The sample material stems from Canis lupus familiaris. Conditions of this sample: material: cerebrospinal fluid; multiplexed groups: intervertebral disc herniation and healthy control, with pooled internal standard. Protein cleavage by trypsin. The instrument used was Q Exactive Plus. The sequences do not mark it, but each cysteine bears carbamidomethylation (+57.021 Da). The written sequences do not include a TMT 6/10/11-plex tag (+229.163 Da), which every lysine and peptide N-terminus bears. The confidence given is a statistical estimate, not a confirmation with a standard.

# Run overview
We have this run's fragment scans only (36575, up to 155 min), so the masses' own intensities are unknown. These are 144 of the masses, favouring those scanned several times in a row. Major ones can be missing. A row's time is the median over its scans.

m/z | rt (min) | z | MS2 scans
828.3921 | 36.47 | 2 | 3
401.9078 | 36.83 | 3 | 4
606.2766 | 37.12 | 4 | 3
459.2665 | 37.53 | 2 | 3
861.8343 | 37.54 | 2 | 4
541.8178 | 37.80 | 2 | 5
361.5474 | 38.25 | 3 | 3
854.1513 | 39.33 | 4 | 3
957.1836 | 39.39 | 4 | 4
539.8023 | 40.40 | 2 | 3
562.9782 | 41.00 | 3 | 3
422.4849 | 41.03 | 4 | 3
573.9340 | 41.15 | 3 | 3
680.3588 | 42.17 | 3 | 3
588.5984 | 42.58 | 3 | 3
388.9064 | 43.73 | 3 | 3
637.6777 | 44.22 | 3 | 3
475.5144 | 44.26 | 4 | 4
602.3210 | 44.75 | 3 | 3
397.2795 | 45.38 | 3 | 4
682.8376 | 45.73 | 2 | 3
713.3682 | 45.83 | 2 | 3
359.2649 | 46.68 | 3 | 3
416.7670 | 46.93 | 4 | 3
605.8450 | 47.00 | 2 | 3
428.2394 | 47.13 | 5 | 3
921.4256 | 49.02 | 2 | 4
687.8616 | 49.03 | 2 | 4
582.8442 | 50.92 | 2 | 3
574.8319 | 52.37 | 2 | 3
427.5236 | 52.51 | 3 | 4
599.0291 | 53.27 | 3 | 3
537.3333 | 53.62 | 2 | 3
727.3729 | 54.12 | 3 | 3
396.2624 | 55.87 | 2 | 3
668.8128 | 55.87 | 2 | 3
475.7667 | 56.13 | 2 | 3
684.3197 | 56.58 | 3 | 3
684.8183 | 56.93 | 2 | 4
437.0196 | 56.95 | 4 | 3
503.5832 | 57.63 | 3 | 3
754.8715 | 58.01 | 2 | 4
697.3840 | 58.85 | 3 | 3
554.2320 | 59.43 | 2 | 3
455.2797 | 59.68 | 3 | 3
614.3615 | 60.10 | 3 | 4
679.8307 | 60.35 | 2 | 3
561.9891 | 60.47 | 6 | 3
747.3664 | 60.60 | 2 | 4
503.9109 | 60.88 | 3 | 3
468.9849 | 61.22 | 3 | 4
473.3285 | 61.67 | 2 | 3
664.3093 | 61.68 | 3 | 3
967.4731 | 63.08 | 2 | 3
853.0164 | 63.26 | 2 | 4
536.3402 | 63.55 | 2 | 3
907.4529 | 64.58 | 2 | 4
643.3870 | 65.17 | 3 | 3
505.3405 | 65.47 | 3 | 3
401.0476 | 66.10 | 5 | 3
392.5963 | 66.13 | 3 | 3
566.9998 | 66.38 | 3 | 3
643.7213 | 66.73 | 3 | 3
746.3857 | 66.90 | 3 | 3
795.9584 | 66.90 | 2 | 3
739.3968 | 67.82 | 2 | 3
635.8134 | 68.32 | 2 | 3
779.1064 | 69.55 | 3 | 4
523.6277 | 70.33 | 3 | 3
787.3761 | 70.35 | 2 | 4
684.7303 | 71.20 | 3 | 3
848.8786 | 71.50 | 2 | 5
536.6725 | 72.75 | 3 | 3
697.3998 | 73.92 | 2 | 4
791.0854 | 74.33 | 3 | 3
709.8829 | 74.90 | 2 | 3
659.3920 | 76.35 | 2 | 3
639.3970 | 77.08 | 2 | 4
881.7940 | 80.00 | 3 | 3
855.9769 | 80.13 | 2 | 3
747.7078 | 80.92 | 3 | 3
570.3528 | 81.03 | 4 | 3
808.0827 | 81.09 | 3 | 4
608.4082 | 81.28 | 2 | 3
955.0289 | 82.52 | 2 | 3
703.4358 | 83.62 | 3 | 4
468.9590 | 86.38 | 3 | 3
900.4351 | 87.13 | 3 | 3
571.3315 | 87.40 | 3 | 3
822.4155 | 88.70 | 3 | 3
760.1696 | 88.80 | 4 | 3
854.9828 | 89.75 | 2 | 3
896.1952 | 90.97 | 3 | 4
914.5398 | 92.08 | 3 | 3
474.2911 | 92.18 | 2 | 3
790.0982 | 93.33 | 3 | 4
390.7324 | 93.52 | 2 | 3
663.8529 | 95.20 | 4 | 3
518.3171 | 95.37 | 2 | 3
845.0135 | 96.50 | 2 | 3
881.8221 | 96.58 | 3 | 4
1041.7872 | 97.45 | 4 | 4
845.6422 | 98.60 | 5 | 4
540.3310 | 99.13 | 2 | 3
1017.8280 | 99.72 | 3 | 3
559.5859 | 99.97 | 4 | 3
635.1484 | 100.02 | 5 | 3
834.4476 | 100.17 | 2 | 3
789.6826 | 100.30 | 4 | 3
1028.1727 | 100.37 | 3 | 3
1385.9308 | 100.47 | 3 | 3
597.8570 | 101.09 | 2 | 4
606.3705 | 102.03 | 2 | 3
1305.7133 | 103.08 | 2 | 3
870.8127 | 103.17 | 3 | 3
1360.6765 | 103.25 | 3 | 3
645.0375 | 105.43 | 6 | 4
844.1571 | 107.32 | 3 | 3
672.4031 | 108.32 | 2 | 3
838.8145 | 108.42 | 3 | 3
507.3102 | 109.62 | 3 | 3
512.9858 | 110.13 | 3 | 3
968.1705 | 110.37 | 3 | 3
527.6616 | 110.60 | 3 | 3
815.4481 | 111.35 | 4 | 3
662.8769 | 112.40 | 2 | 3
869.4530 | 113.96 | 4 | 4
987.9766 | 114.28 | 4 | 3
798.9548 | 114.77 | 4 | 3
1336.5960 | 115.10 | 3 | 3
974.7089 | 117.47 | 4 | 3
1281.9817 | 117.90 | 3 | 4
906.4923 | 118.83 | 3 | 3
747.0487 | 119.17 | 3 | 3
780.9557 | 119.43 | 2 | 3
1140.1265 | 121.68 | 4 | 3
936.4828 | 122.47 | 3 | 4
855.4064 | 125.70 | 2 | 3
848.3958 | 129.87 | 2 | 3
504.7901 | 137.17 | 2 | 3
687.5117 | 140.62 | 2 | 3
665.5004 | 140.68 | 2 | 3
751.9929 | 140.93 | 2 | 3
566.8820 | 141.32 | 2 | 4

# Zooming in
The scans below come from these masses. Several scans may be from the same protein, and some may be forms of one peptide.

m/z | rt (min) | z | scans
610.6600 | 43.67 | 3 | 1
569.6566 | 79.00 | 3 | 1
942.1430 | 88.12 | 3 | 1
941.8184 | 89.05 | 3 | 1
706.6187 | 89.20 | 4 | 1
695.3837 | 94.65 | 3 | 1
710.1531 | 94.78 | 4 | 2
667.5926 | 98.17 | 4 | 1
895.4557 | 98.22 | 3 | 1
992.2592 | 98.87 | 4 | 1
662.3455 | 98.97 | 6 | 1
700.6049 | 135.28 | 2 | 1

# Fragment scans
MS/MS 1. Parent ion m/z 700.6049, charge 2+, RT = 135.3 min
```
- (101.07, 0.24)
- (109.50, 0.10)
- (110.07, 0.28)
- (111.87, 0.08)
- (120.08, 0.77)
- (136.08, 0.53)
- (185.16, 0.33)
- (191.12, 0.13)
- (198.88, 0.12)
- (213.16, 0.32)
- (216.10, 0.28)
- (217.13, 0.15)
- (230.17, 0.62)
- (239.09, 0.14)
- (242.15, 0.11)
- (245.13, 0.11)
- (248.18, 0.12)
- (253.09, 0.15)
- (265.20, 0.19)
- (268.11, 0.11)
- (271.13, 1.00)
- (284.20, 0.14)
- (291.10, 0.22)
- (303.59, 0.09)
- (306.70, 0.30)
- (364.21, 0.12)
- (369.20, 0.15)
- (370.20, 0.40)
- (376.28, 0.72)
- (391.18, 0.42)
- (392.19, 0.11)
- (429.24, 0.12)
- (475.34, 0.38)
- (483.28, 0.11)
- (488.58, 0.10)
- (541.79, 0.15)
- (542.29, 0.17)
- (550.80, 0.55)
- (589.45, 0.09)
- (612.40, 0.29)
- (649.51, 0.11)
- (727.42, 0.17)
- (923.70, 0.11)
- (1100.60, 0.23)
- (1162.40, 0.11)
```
Fragment assignments: nothing assigned
Match: unknown

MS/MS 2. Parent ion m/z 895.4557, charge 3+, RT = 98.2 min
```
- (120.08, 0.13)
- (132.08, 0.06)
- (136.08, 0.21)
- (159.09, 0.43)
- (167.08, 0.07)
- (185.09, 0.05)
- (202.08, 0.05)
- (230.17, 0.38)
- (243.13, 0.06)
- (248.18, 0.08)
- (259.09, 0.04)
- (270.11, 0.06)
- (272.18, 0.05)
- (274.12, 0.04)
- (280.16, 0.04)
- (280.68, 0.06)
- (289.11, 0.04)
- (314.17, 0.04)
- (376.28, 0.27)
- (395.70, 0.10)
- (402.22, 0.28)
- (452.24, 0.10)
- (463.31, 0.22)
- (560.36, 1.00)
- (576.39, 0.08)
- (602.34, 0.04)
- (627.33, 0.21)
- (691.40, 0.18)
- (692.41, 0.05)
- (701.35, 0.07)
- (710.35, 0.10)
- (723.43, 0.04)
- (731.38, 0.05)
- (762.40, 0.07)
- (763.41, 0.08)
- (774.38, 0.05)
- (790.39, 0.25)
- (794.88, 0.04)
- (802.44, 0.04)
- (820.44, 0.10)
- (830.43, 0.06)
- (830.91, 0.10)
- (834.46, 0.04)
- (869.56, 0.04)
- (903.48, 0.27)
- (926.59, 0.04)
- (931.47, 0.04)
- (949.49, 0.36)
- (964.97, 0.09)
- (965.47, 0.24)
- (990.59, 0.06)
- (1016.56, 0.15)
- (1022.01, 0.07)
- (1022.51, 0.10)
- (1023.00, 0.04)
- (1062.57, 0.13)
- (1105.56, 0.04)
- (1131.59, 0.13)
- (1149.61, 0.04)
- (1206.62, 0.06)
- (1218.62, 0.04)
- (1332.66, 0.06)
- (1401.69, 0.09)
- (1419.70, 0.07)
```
Fragment assignments:
- 136.08: immonium Y
- 159.09: immonium W
- 167.08: int PS-H2O
- 185.09: int PS
- 202.08: int SN
- 230.17: cleaved tag
- 243.13: int IE
- 259.09: int EE
- 280.68: y3 2+
- 289.11: int SNS
- 376.28: y1
- 402.22: b2
- 463.31: y2
- 560.36: y3
- 627.33: b4
- 691.40: y4
- 762.40: a5
- 790.39: b5
- 802.44: y5-H2O
- 820.44: y5
- 903.48: b6
- 931.47: y6-H2O
- 949.49: y6
- 1016.56: b7
- 1062.57: y7
- 1131.59: b8
- 1218.62: b9
- 1332.66: b10
- 1401.69: b11-H2O
- 1419.70: b11
Match: GDPQYLLDSNSW[Oxidation]IEEMPSK selected as M+1
Match probability: 0.90
From: C4a anaphylatoxin (LOC481722, A0A8P0PB17)

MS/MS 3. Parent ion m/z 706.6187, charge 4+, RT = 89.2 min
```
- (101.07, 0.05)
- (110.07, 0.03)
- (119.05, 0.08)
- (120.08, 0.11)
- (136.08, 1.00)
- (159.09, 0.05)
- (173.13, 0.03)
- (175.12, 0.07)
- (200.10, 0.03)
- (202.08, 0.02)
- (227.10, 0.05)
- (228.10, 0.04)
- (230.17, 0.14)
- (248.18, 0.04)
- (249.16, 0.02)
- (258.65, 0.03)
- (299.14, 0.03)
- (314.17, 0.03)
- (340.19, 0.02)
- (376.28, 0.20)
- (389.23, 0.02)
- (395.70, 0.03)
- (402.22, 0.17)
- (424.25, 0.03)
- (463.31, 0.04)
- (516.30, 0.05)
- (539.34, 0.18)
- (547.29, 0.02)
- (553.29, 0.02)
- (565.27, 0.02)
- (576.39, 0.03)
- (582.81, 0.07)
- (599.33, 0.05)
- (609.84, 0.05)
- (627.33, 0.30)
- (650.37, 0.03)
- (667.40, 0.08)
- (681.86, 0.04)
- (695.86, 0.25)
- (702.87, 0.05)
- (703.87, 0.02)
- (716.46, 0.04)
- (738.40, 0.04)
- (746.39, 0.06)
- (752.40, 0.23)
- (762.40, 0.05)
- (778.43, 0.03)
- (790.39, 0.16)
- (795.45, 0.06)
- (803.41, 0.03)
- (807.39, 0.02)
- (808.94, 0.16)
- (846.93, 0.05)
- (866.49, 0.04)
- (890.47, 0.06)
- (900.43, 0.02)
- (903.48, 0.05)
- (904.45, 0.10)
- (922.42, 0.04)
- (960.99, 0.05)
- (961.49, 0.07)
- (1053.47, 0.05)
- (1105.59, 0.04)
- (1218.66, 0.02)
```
Fragment assignments:
- 101.07: immonium Q
- 136.08: immonium Y
- 159.09: immonium W
- 175.12: y1
- 202.08: int SN
- 230.17: cleaved tag
- 402.22: b2
- 424.25: y5 2+
- 553.29: y7 2+
- 599.33: a4
- 609.84: y8 2+
- 627.33: b4
- 702.87: y9 2+
- 716.46: y4
- 746.39: y10 2+
- 762.40: a5
- 790.39: b5
- 803.41: y11 2+
- 846.93: y12 2+
- 903.48: b6
- 904.45: y13 2+
- 960.99: y14 2+
- 961.49: y14 2+ iso1
- 1105.59: y7
- 1218.66: y8
Match: GDPQYLLDSNSWIEEMPSKR
Match probability: 0.99
From: C4a anaphylatoxin (LOC481722, A0A8P0PB17)

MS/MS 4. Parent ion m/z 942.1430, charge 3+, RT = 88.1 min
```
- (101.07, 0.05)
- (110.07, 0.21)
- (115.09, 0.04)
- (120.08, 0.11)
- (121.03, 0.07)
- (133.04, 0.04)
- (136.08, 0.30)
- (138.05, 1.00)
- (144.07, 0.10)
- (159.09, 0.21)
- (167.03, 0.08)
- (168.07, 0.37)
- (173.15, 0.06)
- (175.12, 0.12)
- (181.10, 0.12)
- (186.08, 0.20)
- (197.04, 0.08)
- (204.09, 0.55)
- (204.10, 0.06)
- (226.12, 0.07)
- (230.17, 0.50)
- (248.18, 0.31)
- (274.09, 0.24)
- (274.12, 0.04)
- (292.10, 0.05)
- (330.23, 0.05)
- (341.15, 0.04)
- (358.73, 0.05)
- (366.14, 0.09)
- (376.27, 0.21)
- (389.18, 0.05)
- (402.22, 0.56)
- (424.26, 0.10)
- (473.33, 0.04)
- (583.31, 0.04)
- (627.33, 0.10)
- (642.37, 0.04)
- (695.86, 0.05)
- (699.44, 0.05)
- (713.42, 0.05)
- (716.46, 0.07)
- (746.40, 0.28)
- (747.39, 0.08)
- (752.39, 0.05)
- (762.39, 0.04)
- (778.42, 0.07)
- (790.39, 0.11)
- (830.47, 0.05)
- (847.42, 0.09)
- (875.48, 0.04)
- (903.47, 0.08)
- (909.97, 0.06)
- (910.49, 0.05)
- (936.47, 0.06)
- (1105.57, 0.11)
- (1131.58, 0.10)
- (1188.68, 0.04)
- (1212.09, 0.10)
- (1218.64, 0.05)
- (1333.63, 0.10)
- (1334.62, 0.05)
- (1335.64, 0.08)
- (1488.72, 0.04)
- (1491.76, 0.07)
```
Against scan 3, the neutral mass is about 0.96 Da heavier. The peaks in common include that scan's b4, b5, b6, y1, y4, y5 2+, y7 and y10 2+. Shifted by that mass, divided by the ion's charge: that scan's y12 2+ to 847.42.
Fragment assignments:
- 101.07: immonium Q
- 136.08: immonium Y
- 159.09: immonium W
- 175.12: y1
- 230.17: cleaved tag
- 358.73: y4 2+
- 389.18: int PQY
- 402.22: b2
- 424.26: y5 2+
- 627.33: b4
- 699.44: y4-NH3
- 716.46: y4
- 746.40: y10 2+
- 762.39: a5
- 790.39: b5
- 830.47: y5-NH3
- 847.42: y12 2+
- 875.48: a6
- 903.47: b6
- 936.47: parent-NH3 3+
- 1105.57: y7
- 1131.58: b8
- 1212.09: y18 2+
- 1218.64: b9
- 1333.63: b10
- 1491.76: y10
Match: GDPQYLLDSN[Deamidated]SWIEEMPSKR
Match probability: 0.98
From: C4a anaphylatoxin (LOC481722, A0A8P0PB17)

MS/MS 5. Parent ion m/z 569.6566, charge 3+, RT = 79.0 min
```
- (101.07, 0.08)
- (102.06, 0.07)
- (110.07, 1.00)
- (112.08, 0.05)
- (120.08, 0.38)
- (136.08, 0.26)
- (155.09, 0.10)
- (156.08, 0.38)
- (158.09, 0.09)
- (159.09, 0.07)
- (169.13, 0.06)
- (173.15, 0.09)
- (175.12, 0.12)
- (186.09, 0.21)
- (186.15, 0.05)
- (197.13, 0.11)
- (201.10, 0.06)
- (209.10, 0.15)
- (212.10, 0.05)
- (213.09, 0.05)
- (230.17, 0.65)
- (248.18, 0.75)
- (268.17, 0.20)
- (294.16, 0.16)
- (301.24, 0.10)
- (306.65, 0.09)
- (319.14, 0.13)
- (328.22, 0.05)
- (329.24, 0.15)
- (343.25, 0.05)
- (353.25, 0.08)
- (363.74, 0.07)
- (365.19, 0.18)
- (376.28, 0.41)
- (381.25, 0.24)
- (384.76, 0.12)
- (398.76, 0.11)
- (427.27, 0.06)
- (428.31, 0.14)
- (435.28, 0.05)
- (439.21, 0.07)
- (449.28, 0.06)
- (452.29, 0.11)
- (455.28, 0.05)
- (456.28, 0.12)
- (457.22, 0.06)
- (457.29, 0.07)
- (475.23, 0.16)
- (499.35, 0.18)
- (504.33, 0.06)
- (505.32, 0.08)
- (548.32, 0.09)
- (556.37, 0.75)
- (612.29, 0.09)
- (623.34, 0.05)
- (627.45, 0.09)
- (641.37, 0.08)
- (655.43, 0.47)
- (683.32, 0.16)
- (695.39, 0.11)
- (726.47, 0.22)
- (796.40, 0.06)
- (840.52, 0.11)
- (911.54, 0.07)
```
Fragment assignments:
- 110.07: immonium H
- 136.08: immonium Y
- 156.08: y1
- 230.17: cleaved tag
- 301.24: a1
- 319.14: y2
- 329.24: b1
- 428.31: b2
- 499.35: b3
- 556.37: b4
- 655.43: b5
- 726.47: b6
- 840.52: b7
- 911.54: b8
Match: VVAGVANALAHRYH
Match probability: 0.90
From: Hemoglobin subunit beta (HBB, P02070, Bos taurus) (or a close relative), a common contaminant

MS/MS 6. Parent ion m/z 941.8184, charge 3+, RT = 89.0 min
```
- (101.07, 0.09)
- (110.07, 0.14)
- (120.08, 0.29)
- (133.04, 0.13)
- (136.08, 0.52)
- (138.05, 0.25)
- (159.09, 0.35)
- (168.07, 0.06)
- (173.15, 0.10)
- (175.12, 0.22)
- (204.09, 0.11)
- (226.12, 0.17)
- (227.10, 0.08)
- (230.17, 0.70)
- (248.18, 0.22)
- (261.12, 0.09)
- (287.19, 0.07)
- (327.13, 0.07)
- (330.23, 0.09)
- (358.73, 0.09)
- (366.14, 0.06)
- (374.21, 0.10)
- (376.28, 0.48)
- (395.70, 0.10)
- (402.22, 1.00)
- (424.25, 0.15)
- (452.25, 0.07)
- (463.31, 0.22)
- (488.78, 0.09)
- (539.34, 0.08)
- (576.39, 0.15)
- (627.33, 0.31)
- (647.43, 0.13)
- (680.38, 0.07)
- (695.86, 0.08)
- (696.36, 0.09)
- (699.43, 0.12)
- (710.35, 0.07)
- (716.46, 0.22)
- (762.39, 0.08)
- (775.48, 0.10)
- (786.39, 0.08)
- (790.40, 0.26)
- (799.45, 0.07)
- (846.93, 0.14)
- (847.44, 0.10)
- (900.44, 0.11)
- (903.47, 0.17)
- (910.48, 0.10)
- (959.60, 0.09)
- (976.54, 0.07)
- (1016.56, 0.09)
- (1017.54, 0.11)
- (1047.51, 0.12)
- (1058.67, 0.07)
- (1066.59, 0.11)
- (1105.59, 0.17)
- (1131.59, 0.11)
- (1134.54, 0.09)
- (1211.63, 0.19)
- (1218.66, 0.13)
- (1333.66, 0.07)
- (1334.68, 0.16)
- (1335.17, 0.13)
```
The same neutral mass as scan 3, at another charge and at about the same time. Recurring here: scan 3's b5, b6, y1, y4, y5 2+, y7, y8 and y12 2+.
Fragment assignments:
- 101.07: immonium Q
- 136.08: immonium Y
- 159.09: immonium W
- 175.12: y1
- 226.12: int PQ
- 230.17: cleaved tag
- 287.19: b1
- 358.73: y4 2+
- 402.22: b2
- 424.25: y5 2+
- 488.78: y6 2+
- 627.33: b4
- 699.43: y4-NH3
- 716.46: y4
- 762.39: a5
- 790.40: b5
- 846.93: y12 2+
- 903.47: b6
- 976.54: y6
- 1016.56: b7
- 1017.54: y15 2+
- 1105.59: y7
- 1131.59: b8
- 1211.63: y18 2+
- 1218.66: y8
Match: GDPQYLLDSNSWIEEMPSKR
Match probability: 0.99
From: C4a anaphylatoxin (LOC481722, A0A8P0PB17)

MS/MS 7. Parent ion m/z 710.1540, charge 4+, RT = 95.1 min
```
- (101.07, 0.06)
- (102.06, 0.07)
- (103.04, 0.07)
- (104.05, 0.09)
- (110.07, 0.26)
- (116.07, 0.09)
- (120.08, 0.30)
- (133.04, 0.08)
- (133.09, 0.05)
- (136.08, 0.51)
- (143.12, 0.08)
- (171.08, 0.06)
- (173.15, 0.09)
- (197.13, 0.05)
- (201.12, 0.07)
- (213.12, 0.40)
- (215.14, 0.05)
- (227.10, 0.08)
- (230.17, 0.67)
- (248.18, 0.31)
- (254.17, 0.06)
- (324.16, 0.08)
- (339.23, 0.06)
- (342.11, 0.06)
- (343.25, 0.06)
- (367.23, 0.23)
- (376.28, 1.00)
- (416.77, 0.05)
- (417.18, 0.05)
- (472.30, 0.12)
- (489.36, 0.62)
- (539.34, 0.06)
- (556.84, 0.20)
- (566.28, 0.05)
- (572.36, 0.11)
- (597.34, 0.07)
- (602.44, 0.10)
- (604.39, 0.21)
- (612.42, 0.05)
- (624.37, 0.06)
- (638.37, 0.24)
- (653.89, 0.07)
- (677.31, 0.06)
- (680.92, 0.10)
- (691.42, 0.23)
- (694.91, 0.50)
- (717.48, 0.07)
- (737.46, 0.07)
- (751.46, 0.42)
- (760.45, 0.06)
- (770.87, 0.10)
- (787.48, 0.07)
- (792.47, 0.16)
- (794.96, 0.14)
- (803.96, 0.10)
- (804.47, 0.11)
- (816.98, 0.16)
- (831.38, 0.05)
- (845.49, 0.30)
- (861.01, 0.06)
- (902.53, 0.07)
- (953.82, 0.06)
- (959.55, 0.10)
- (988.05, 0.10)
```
Fragment assignments:
- 102.06: immonium E
- 104.05: immonium M
- 136.08: immonium Y
- 227.10: int EP
- 230.17: cleaved tag
- 343.25: b1
- 376.28: y1
- 417.18: int MGLD
- 472.30: b2
- 489.36: y2
- 556.84: b6 2+
- 604.39: y3
- 638.37: b7 2+
- 691.42: y4
- 694.91: b8 2+
- 751.46: b9 2+
- 792.47: y5
- 816.98: b10 2+
- 845.49: b11 2+
- 959.55: b13 2+
- 988.05: b14 2+
Match: LEPGKEYLIMGLDGATSDLK
Match probability: 0.99
From: C4a anaphylatoxin (LOC481722, A0A8P0PB17)

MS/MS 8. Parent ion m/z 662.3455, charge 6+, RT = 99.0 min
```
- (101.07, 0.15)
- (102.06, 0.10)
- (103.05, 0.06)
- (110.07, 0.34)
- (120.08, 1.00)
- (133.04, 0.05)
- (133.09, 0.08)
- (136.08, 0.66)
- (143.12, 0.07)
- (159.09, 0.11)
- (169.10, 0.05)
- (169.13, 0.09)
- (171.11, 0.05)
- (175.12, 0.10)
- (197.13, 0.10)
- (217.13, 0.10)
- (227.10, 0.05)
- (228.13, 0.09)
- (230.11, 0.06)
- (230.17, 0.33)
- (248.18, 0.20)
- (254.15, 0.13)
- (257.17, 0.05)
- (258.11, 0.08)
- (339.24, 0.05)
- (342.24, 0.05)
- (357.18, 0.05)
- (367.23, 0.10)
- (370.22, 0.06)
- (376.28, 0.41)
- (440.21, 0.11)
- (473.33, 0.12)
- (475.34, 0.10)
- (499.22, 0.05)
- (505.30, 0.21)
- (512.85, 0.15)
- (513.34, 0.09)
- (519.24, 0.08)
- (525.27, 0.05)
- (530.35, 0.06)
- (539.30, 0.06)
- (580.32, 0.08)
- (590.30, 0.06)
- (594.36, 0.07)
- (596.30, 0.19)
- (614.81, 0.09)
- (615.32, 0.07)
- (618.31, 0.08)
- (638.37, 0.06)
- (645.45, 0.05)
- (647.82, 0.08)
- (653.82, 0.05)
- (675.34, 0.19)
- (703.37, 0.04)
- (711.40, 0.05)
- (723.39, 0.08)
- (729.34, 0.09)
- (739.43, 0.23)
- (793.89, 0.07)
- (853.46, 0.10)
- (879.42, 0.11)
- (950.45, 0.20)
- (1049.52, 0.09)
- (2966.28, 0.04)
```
Fragment assignments:
- 101.07: immonium Q
- 102.06: immonium E
- 110.07: immonium H
- 120.08: immonium F
- 133.04: immonium C(cam)
- 136.08: immonium Y
- 143.12: int AV-CO
- 169.10: int PA
- 169.13: int VP-CO
- 171.11: int AV
- 197.13: int VP
- 227.10: int PE
- 228.13: int VQ
- 230.11: int ASA
- 230.17: cleaved tag
- 254.15: int PVG
- 257.17: y2 2+
- 258.11: int QE
- 357.18: int VQE
- 367.23: int PVGL
- 370.22: y4 2+
- 376.28: y1
- 513.34: y2
- 519.24: b2
- 590.30: y7 2+
- 594.36: int PVGLVQ
- 618.31: b3
- 647.82: y8 2+
- 675.34: b4
- 729.34: y9 2+
- 739.43: y4
- 853.46: y5
- 879.42: b6
- 950.45: b7
- 1049.52: b8
Match: ECVGFGAVQEVPVGLVQPASAALYDYYNPEHK selected as M+3
Match probability: 0.90
From: C4a anaphylatoxin (LOC481722, A0A8P0PB17)

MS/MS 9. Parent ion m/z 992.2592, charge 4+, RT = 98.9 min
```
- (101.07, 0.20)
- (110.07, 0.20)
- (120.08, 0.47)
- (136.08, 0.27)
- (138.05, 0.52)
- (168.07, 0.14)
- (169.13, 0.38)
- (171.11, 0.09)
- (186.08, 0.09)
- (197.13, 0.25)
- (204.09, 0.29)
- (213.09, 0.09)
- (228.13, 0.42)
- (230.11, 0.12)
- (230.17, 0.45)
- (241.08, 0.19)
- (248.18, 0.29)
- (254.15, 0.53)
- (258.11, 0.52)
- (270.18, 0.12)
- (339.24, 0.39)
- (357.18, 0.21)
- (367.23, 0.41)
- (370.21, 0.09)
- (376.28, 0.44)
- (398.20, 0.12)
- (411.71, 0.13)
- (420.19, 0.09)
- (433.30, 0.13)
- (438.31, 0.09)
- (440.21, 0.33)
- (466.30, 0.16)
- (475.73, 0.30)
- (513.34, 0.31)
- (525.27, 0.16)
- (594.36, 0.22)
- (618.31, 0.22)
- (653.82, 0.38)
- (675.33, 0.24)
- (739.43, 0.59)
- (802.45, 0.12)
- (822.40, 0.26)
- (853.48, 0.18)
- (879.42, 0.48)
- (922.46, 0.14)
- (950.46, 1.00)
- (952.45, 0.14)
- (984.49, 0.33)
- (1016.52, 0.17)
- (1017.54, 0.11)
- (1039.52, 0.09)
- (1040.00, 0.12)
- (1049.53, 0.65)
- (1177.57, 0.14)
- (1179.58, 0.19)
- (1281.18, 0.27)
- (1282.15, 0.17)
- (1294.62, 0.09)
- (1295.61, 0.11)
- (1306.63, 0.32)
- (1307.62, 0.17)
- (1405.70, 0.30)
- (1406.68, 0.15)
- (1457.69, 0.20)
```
Fragment assignments:
- 101.07: immonium Q
- 110.07: immonium H
- 120.08: immonium F
- 136.08: immonium Y
- 169.13: int VP-CO
- 171.11: int AV
- 197.13: int VP
- 228.13: int VQ
- 230.11: int ASA
- 230.17: cleaved tag
- 254.15: int PVG
- 258.11: int QE
- 270.18: int VGL
- 357.18: int VQE
- 367.23: int PVGL
- 370.21: y4 2+
- 376.28: y1
- 398.20: int PASAA
- 466.30: int PVGLV
- 513.34: y2
- 594.36: int PVGLVQ
- 618.31: b3
- 675.33: b4
- 739.43: y4
- 822.40: b5
- 853.48: y5
- 879.42: b6
- 950.46: b7
- 984.49: y15 2+
- 1016.52: y6
- 1039.52: y16-H2O 2+
- 1040.00: y16-NH3 2+
- 1049.53: b8
- 1177.57: b9
- 1179.58: y7
- 1281.18: y21 2+
- 1294.62: y8
- 1295.61: y8 iso1
- 1306.63: b10
- 1405.70: b11
- 1457.69: y9
Match: ECVGFGAVQEVPVGLVQPASAALYDYYNPEHK
Match probability: 0.99
From: C4a anaphylatoxin (LOC481722, A0A8P0PB17)

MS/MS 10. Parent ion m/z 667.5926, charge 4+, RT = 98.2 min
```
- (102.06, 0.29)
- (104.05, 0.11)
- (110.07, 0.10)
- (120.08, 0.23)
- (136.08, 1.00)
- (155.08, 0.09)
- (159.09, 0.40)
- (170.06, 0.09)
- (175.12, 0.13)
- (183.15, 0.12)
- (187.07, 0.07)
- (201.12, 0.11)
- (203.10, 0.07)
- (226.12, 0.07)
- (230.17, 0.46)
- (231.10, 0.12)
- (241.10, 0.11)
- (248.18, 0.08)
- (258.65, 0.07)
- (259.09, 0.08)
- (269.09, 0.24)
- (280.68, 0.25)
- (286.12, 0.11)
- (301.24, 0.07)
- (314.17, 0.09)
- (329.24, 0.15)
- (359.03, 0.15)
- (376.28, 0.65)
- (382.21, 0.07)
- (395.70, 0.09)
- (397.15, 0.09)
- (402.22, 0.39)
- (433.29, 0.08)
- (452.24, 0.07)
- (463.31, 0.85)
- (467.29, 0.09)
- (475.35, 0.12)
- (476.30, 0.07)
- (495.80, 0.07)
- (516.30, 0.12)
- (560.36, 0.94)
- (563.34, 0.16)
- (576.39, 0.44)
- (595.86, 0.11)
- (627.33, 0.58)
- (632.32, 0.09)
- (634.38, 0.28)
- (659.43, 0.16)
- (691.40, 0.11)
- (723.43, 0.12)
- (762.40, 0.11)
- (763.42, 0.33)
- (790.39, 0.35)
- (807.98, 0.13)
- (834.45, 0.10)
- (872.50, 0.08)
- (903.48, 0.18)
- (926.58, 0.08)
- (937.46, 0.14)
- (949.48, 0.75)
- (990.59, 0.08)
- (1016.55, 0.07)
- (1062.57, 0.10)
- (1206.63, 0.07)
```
Relative to scan 6, this peptide measures about 156.09 Da lighter. The peaks in common include scan 6's b2, b4, b5, b6 and b7. Moved by the same mass, divided by the ion's charge: scan 6's y4 to 560.36 (y3 here), y4 2+ to 280.68 (y3 2+ here), y7 to 949.48 (y6 here), y8 to 1062.57 (y7 here).
Fragment assignments:
- 102.06: immonium E
- 104.05: immonium M
- 136.08: immonium Y
- 159.09: immonium W
- 226.12: int PQ
- 230.17: cleaved tag
- 231.10: int EE-CO
- 259.09: int EE
- 280.68: y3 2+
- 376.28: y1
- 402.22: b2
- 463.31: y2
- 560.36: y3
- 627.33: b4
- 691.40: y4
- 762.40: a5
- 790.39: b5
- 903.48: b6
- 949.48: y6
- 1016.55: b7
- 1062.57: y7
Match: GDPQYLLDSNSWIEEMPSK
Match probability: 0.99
From: C4a anaphylatoxin (LOC481722, A0A8P0PB17)
Probably mixed in: VFSAEADLSGITEEGPLM[Oxidation]LSK/4 at m/z 667.86, with b2 476.30, b3 563.34, y3 576.39, b4 634.38, y4 723.43, b5 763.42, b6 834.45

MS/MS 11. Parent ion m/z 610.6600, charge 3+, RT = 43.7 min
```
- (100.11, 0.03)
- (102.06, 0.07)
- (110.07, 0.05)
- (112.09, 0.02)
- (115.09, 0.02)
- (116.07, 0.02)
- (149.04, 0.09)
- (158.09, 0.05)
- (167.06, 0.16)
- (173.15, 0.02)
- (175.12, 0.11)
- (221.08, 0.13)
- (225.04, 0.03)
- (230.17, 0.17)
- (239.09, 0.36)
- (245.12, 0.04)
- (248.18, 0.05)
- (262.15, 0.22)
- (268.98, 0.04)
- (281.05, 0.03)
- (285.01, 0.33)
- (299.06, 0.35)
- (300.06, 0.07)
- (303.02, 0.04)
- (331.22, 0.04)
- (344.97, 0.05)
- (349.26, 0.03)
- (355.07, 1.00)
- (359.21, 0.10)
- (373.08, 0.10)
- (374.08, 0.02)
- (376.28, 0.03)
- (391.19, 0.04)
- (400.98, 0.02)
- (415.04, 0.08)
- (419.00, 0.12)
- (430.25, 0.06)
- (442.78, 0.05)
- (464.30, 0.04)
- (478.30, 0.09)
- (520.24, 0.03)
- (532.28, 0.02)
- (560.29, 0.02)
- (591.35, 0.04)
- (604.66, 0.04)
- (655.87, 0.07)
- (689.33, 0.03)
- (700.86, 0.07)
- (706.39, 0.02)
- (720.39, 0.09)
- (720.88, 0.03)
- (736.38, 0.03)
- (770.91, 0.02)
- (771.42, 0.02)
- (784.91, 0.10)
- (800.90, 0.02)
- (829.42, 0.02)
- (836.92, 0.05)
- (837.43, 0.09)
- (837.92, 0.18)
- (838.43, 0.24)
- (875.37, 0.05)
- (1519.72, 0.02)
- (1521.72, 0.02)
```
Fragment assignments:
- 102.06: immonium E
- 112.09: immonium R-NH3
- 158.09: y1-NH3
- 175.12: y1
- 230.17: cleaved tag
- 245.12: y2-NH3
- 262.15: y2
- 331.22: a1
- 359.21: b1
- 391.19: y3
- 430.25: b2
- 442.78: b4 2+
- 478.30: b5 2+
- 520.24: y4
- 591.35: b7 2+
- 604.66: parent-H2O 3+
- 655.87: b8 2+
- 700.86: y10 2+
- 720.39: b9 2+
- 736.38: y11 2+
- 784.91: b10 2+
- 875.37: y7
Match: EAPKAPEEEESR
Match probability: 0.99
From: C4a anaphylatoxin (LOC481722, A0A8P0PB17)

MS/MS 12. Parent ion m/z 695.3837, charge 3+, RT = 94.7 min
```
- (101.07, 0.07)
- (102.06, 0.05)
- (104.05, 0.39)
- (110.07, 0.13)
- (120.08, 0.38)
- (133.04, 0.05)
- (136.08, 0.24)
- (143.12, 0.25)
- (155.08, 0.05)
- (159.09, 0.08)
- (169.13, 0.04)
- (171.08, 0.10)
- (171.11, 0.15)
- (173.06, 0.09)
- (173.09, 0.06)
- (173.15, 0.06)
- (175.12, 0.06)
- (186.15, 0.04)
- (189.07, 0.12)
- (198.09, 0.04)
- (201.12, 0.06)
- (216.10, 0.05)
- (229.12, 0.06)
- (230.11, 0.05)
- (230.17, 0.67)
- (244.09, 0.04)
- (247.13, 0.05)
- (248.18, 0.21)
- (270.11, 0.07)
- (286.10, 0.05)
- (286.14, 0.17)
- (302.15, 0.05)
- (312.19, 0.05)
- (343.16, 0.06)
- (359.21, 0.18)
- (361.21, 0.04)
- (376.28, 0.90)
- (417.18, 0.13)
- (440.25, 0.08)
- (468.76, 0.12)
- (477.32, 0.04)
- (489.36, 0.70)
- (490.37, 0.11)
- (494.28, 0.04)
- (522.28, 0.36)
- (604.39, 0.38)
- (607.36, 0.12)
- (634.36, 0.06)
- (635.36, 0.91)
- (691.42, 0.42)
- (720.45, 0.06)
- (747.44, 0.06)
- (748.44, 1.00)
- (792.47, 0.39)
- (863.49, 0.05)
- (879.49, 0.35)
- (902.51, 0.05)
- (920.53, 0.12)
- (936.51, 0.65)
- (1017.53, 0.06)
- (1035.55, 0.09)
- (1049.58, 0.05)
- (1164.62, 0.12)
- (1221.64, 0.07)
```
Relative to scan 7, the neutral mass is about 753.46 Da lighter. The peaks in common include scan 7's y1, y2, y3, y4 and y5.
Fragment assignments:
- 102.06: immonium E
- 104.05: immonium M
- 136.08: immonium Y
- 143.12: int GL-CO
- 155.08: int AT-H2O
- 171.11: int GL
- 173.06: int DG
- 173.09: int AT
- 189.07: int MG
- 201.12: int LD-CO
- 229.12: int LD
- 230.11: int GAT
- 230.17: cleaved tag
- 244.09: int DGA
- 286.14: int GLD
- 302.15: int IMG
- 343.16: int GLDG
- 359.21: b1
- 376.28: y1
- 417.18: int MGLD
- 489.36: y2
- 494.28: a2
- 522.28: b2
- 604.39: y3
- 607.36: a3
- 635.36: b3
- 691.42: y4
- 720.45: a4
- 748.44: b4
- 792.47: y5
- 879.49: b5
- 902.51: y7-H2O
- 920.53: y7
- 936.51: b6
- 1017.53: y8-H2O
- 1035.55: y8
- 1164.62: b8
- 1221.64: b9
Match: EYLIMGLDGATSDLK
Match probability: 0.99
From: C4a anaphylatoxin (LOC481722, A0A8P0PB17)

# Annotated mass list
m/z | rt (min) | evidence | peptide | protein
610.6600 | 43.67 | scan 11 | EAPKAPEEEESR | C4a anaphylatoxin (A0A8P0PB17)
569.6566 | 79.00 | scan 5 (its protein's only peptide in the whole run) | VVAGVANALAHRYH | HBB of Bos taurus (or a close relative), a contaminant (rests on one peptide)
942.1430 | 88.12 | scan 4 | GDPQYLLDSN[Deamidated]SWIEEMPSKR | C4a anaphylatoxin (A0A8P0PB17)
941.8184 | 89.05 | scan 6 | GDPQYLLDSNSWIEEMPSKR | C4a anaphylatoxin (A0A8P0PB17)
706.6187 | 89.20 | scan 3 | GDPQYLLDSNSWIEEMPSKR | C4a anaphylatoxin (A0A8P0PB17)
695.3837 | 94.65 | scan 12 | EYLIMGLDGATSDLK | C4a anaphylatoxin (A0A8P0PB17)
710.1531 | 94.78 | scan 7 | LEPGKEYLIMGLDGATSDLK | C4a anaphylatoxin (A0A8P0PB17)
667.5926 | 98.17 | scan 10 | GDPQYLLDSNSWIEEMPSK | C4a anaphylatoxin (A0A8P0PB17)
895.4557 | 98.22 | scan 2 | GDPQYLLDSNSW[Oxidation]IEEMPSK selected as M+1 | C4a anaphylatoxin (A0A8P0PB17)
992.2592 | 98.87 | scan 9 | ECVGFGAVQEVPVGLVQPASAALYDYYNPEHK | C4a anaphylatoxin (A0A8P0PB17)
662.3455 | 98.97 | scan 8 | ECVGFGAVQEVPVGLVQPASAALYDYYNPEHK selected as M+3 | C4a anaphylatoxin (A0A8P0PB17)
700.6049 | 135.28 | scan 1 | unknown | -

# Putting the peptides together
- Scans 2, 3, 4, 6, 7, 8, 9, 10, 11 and 12: 6 peptides of C4a anaphylatoxin (LOC481722, A0A8P0PB17). These scans cover residues 1608-1619, 1688-1719 and 1831-1870 of its 1898 residues.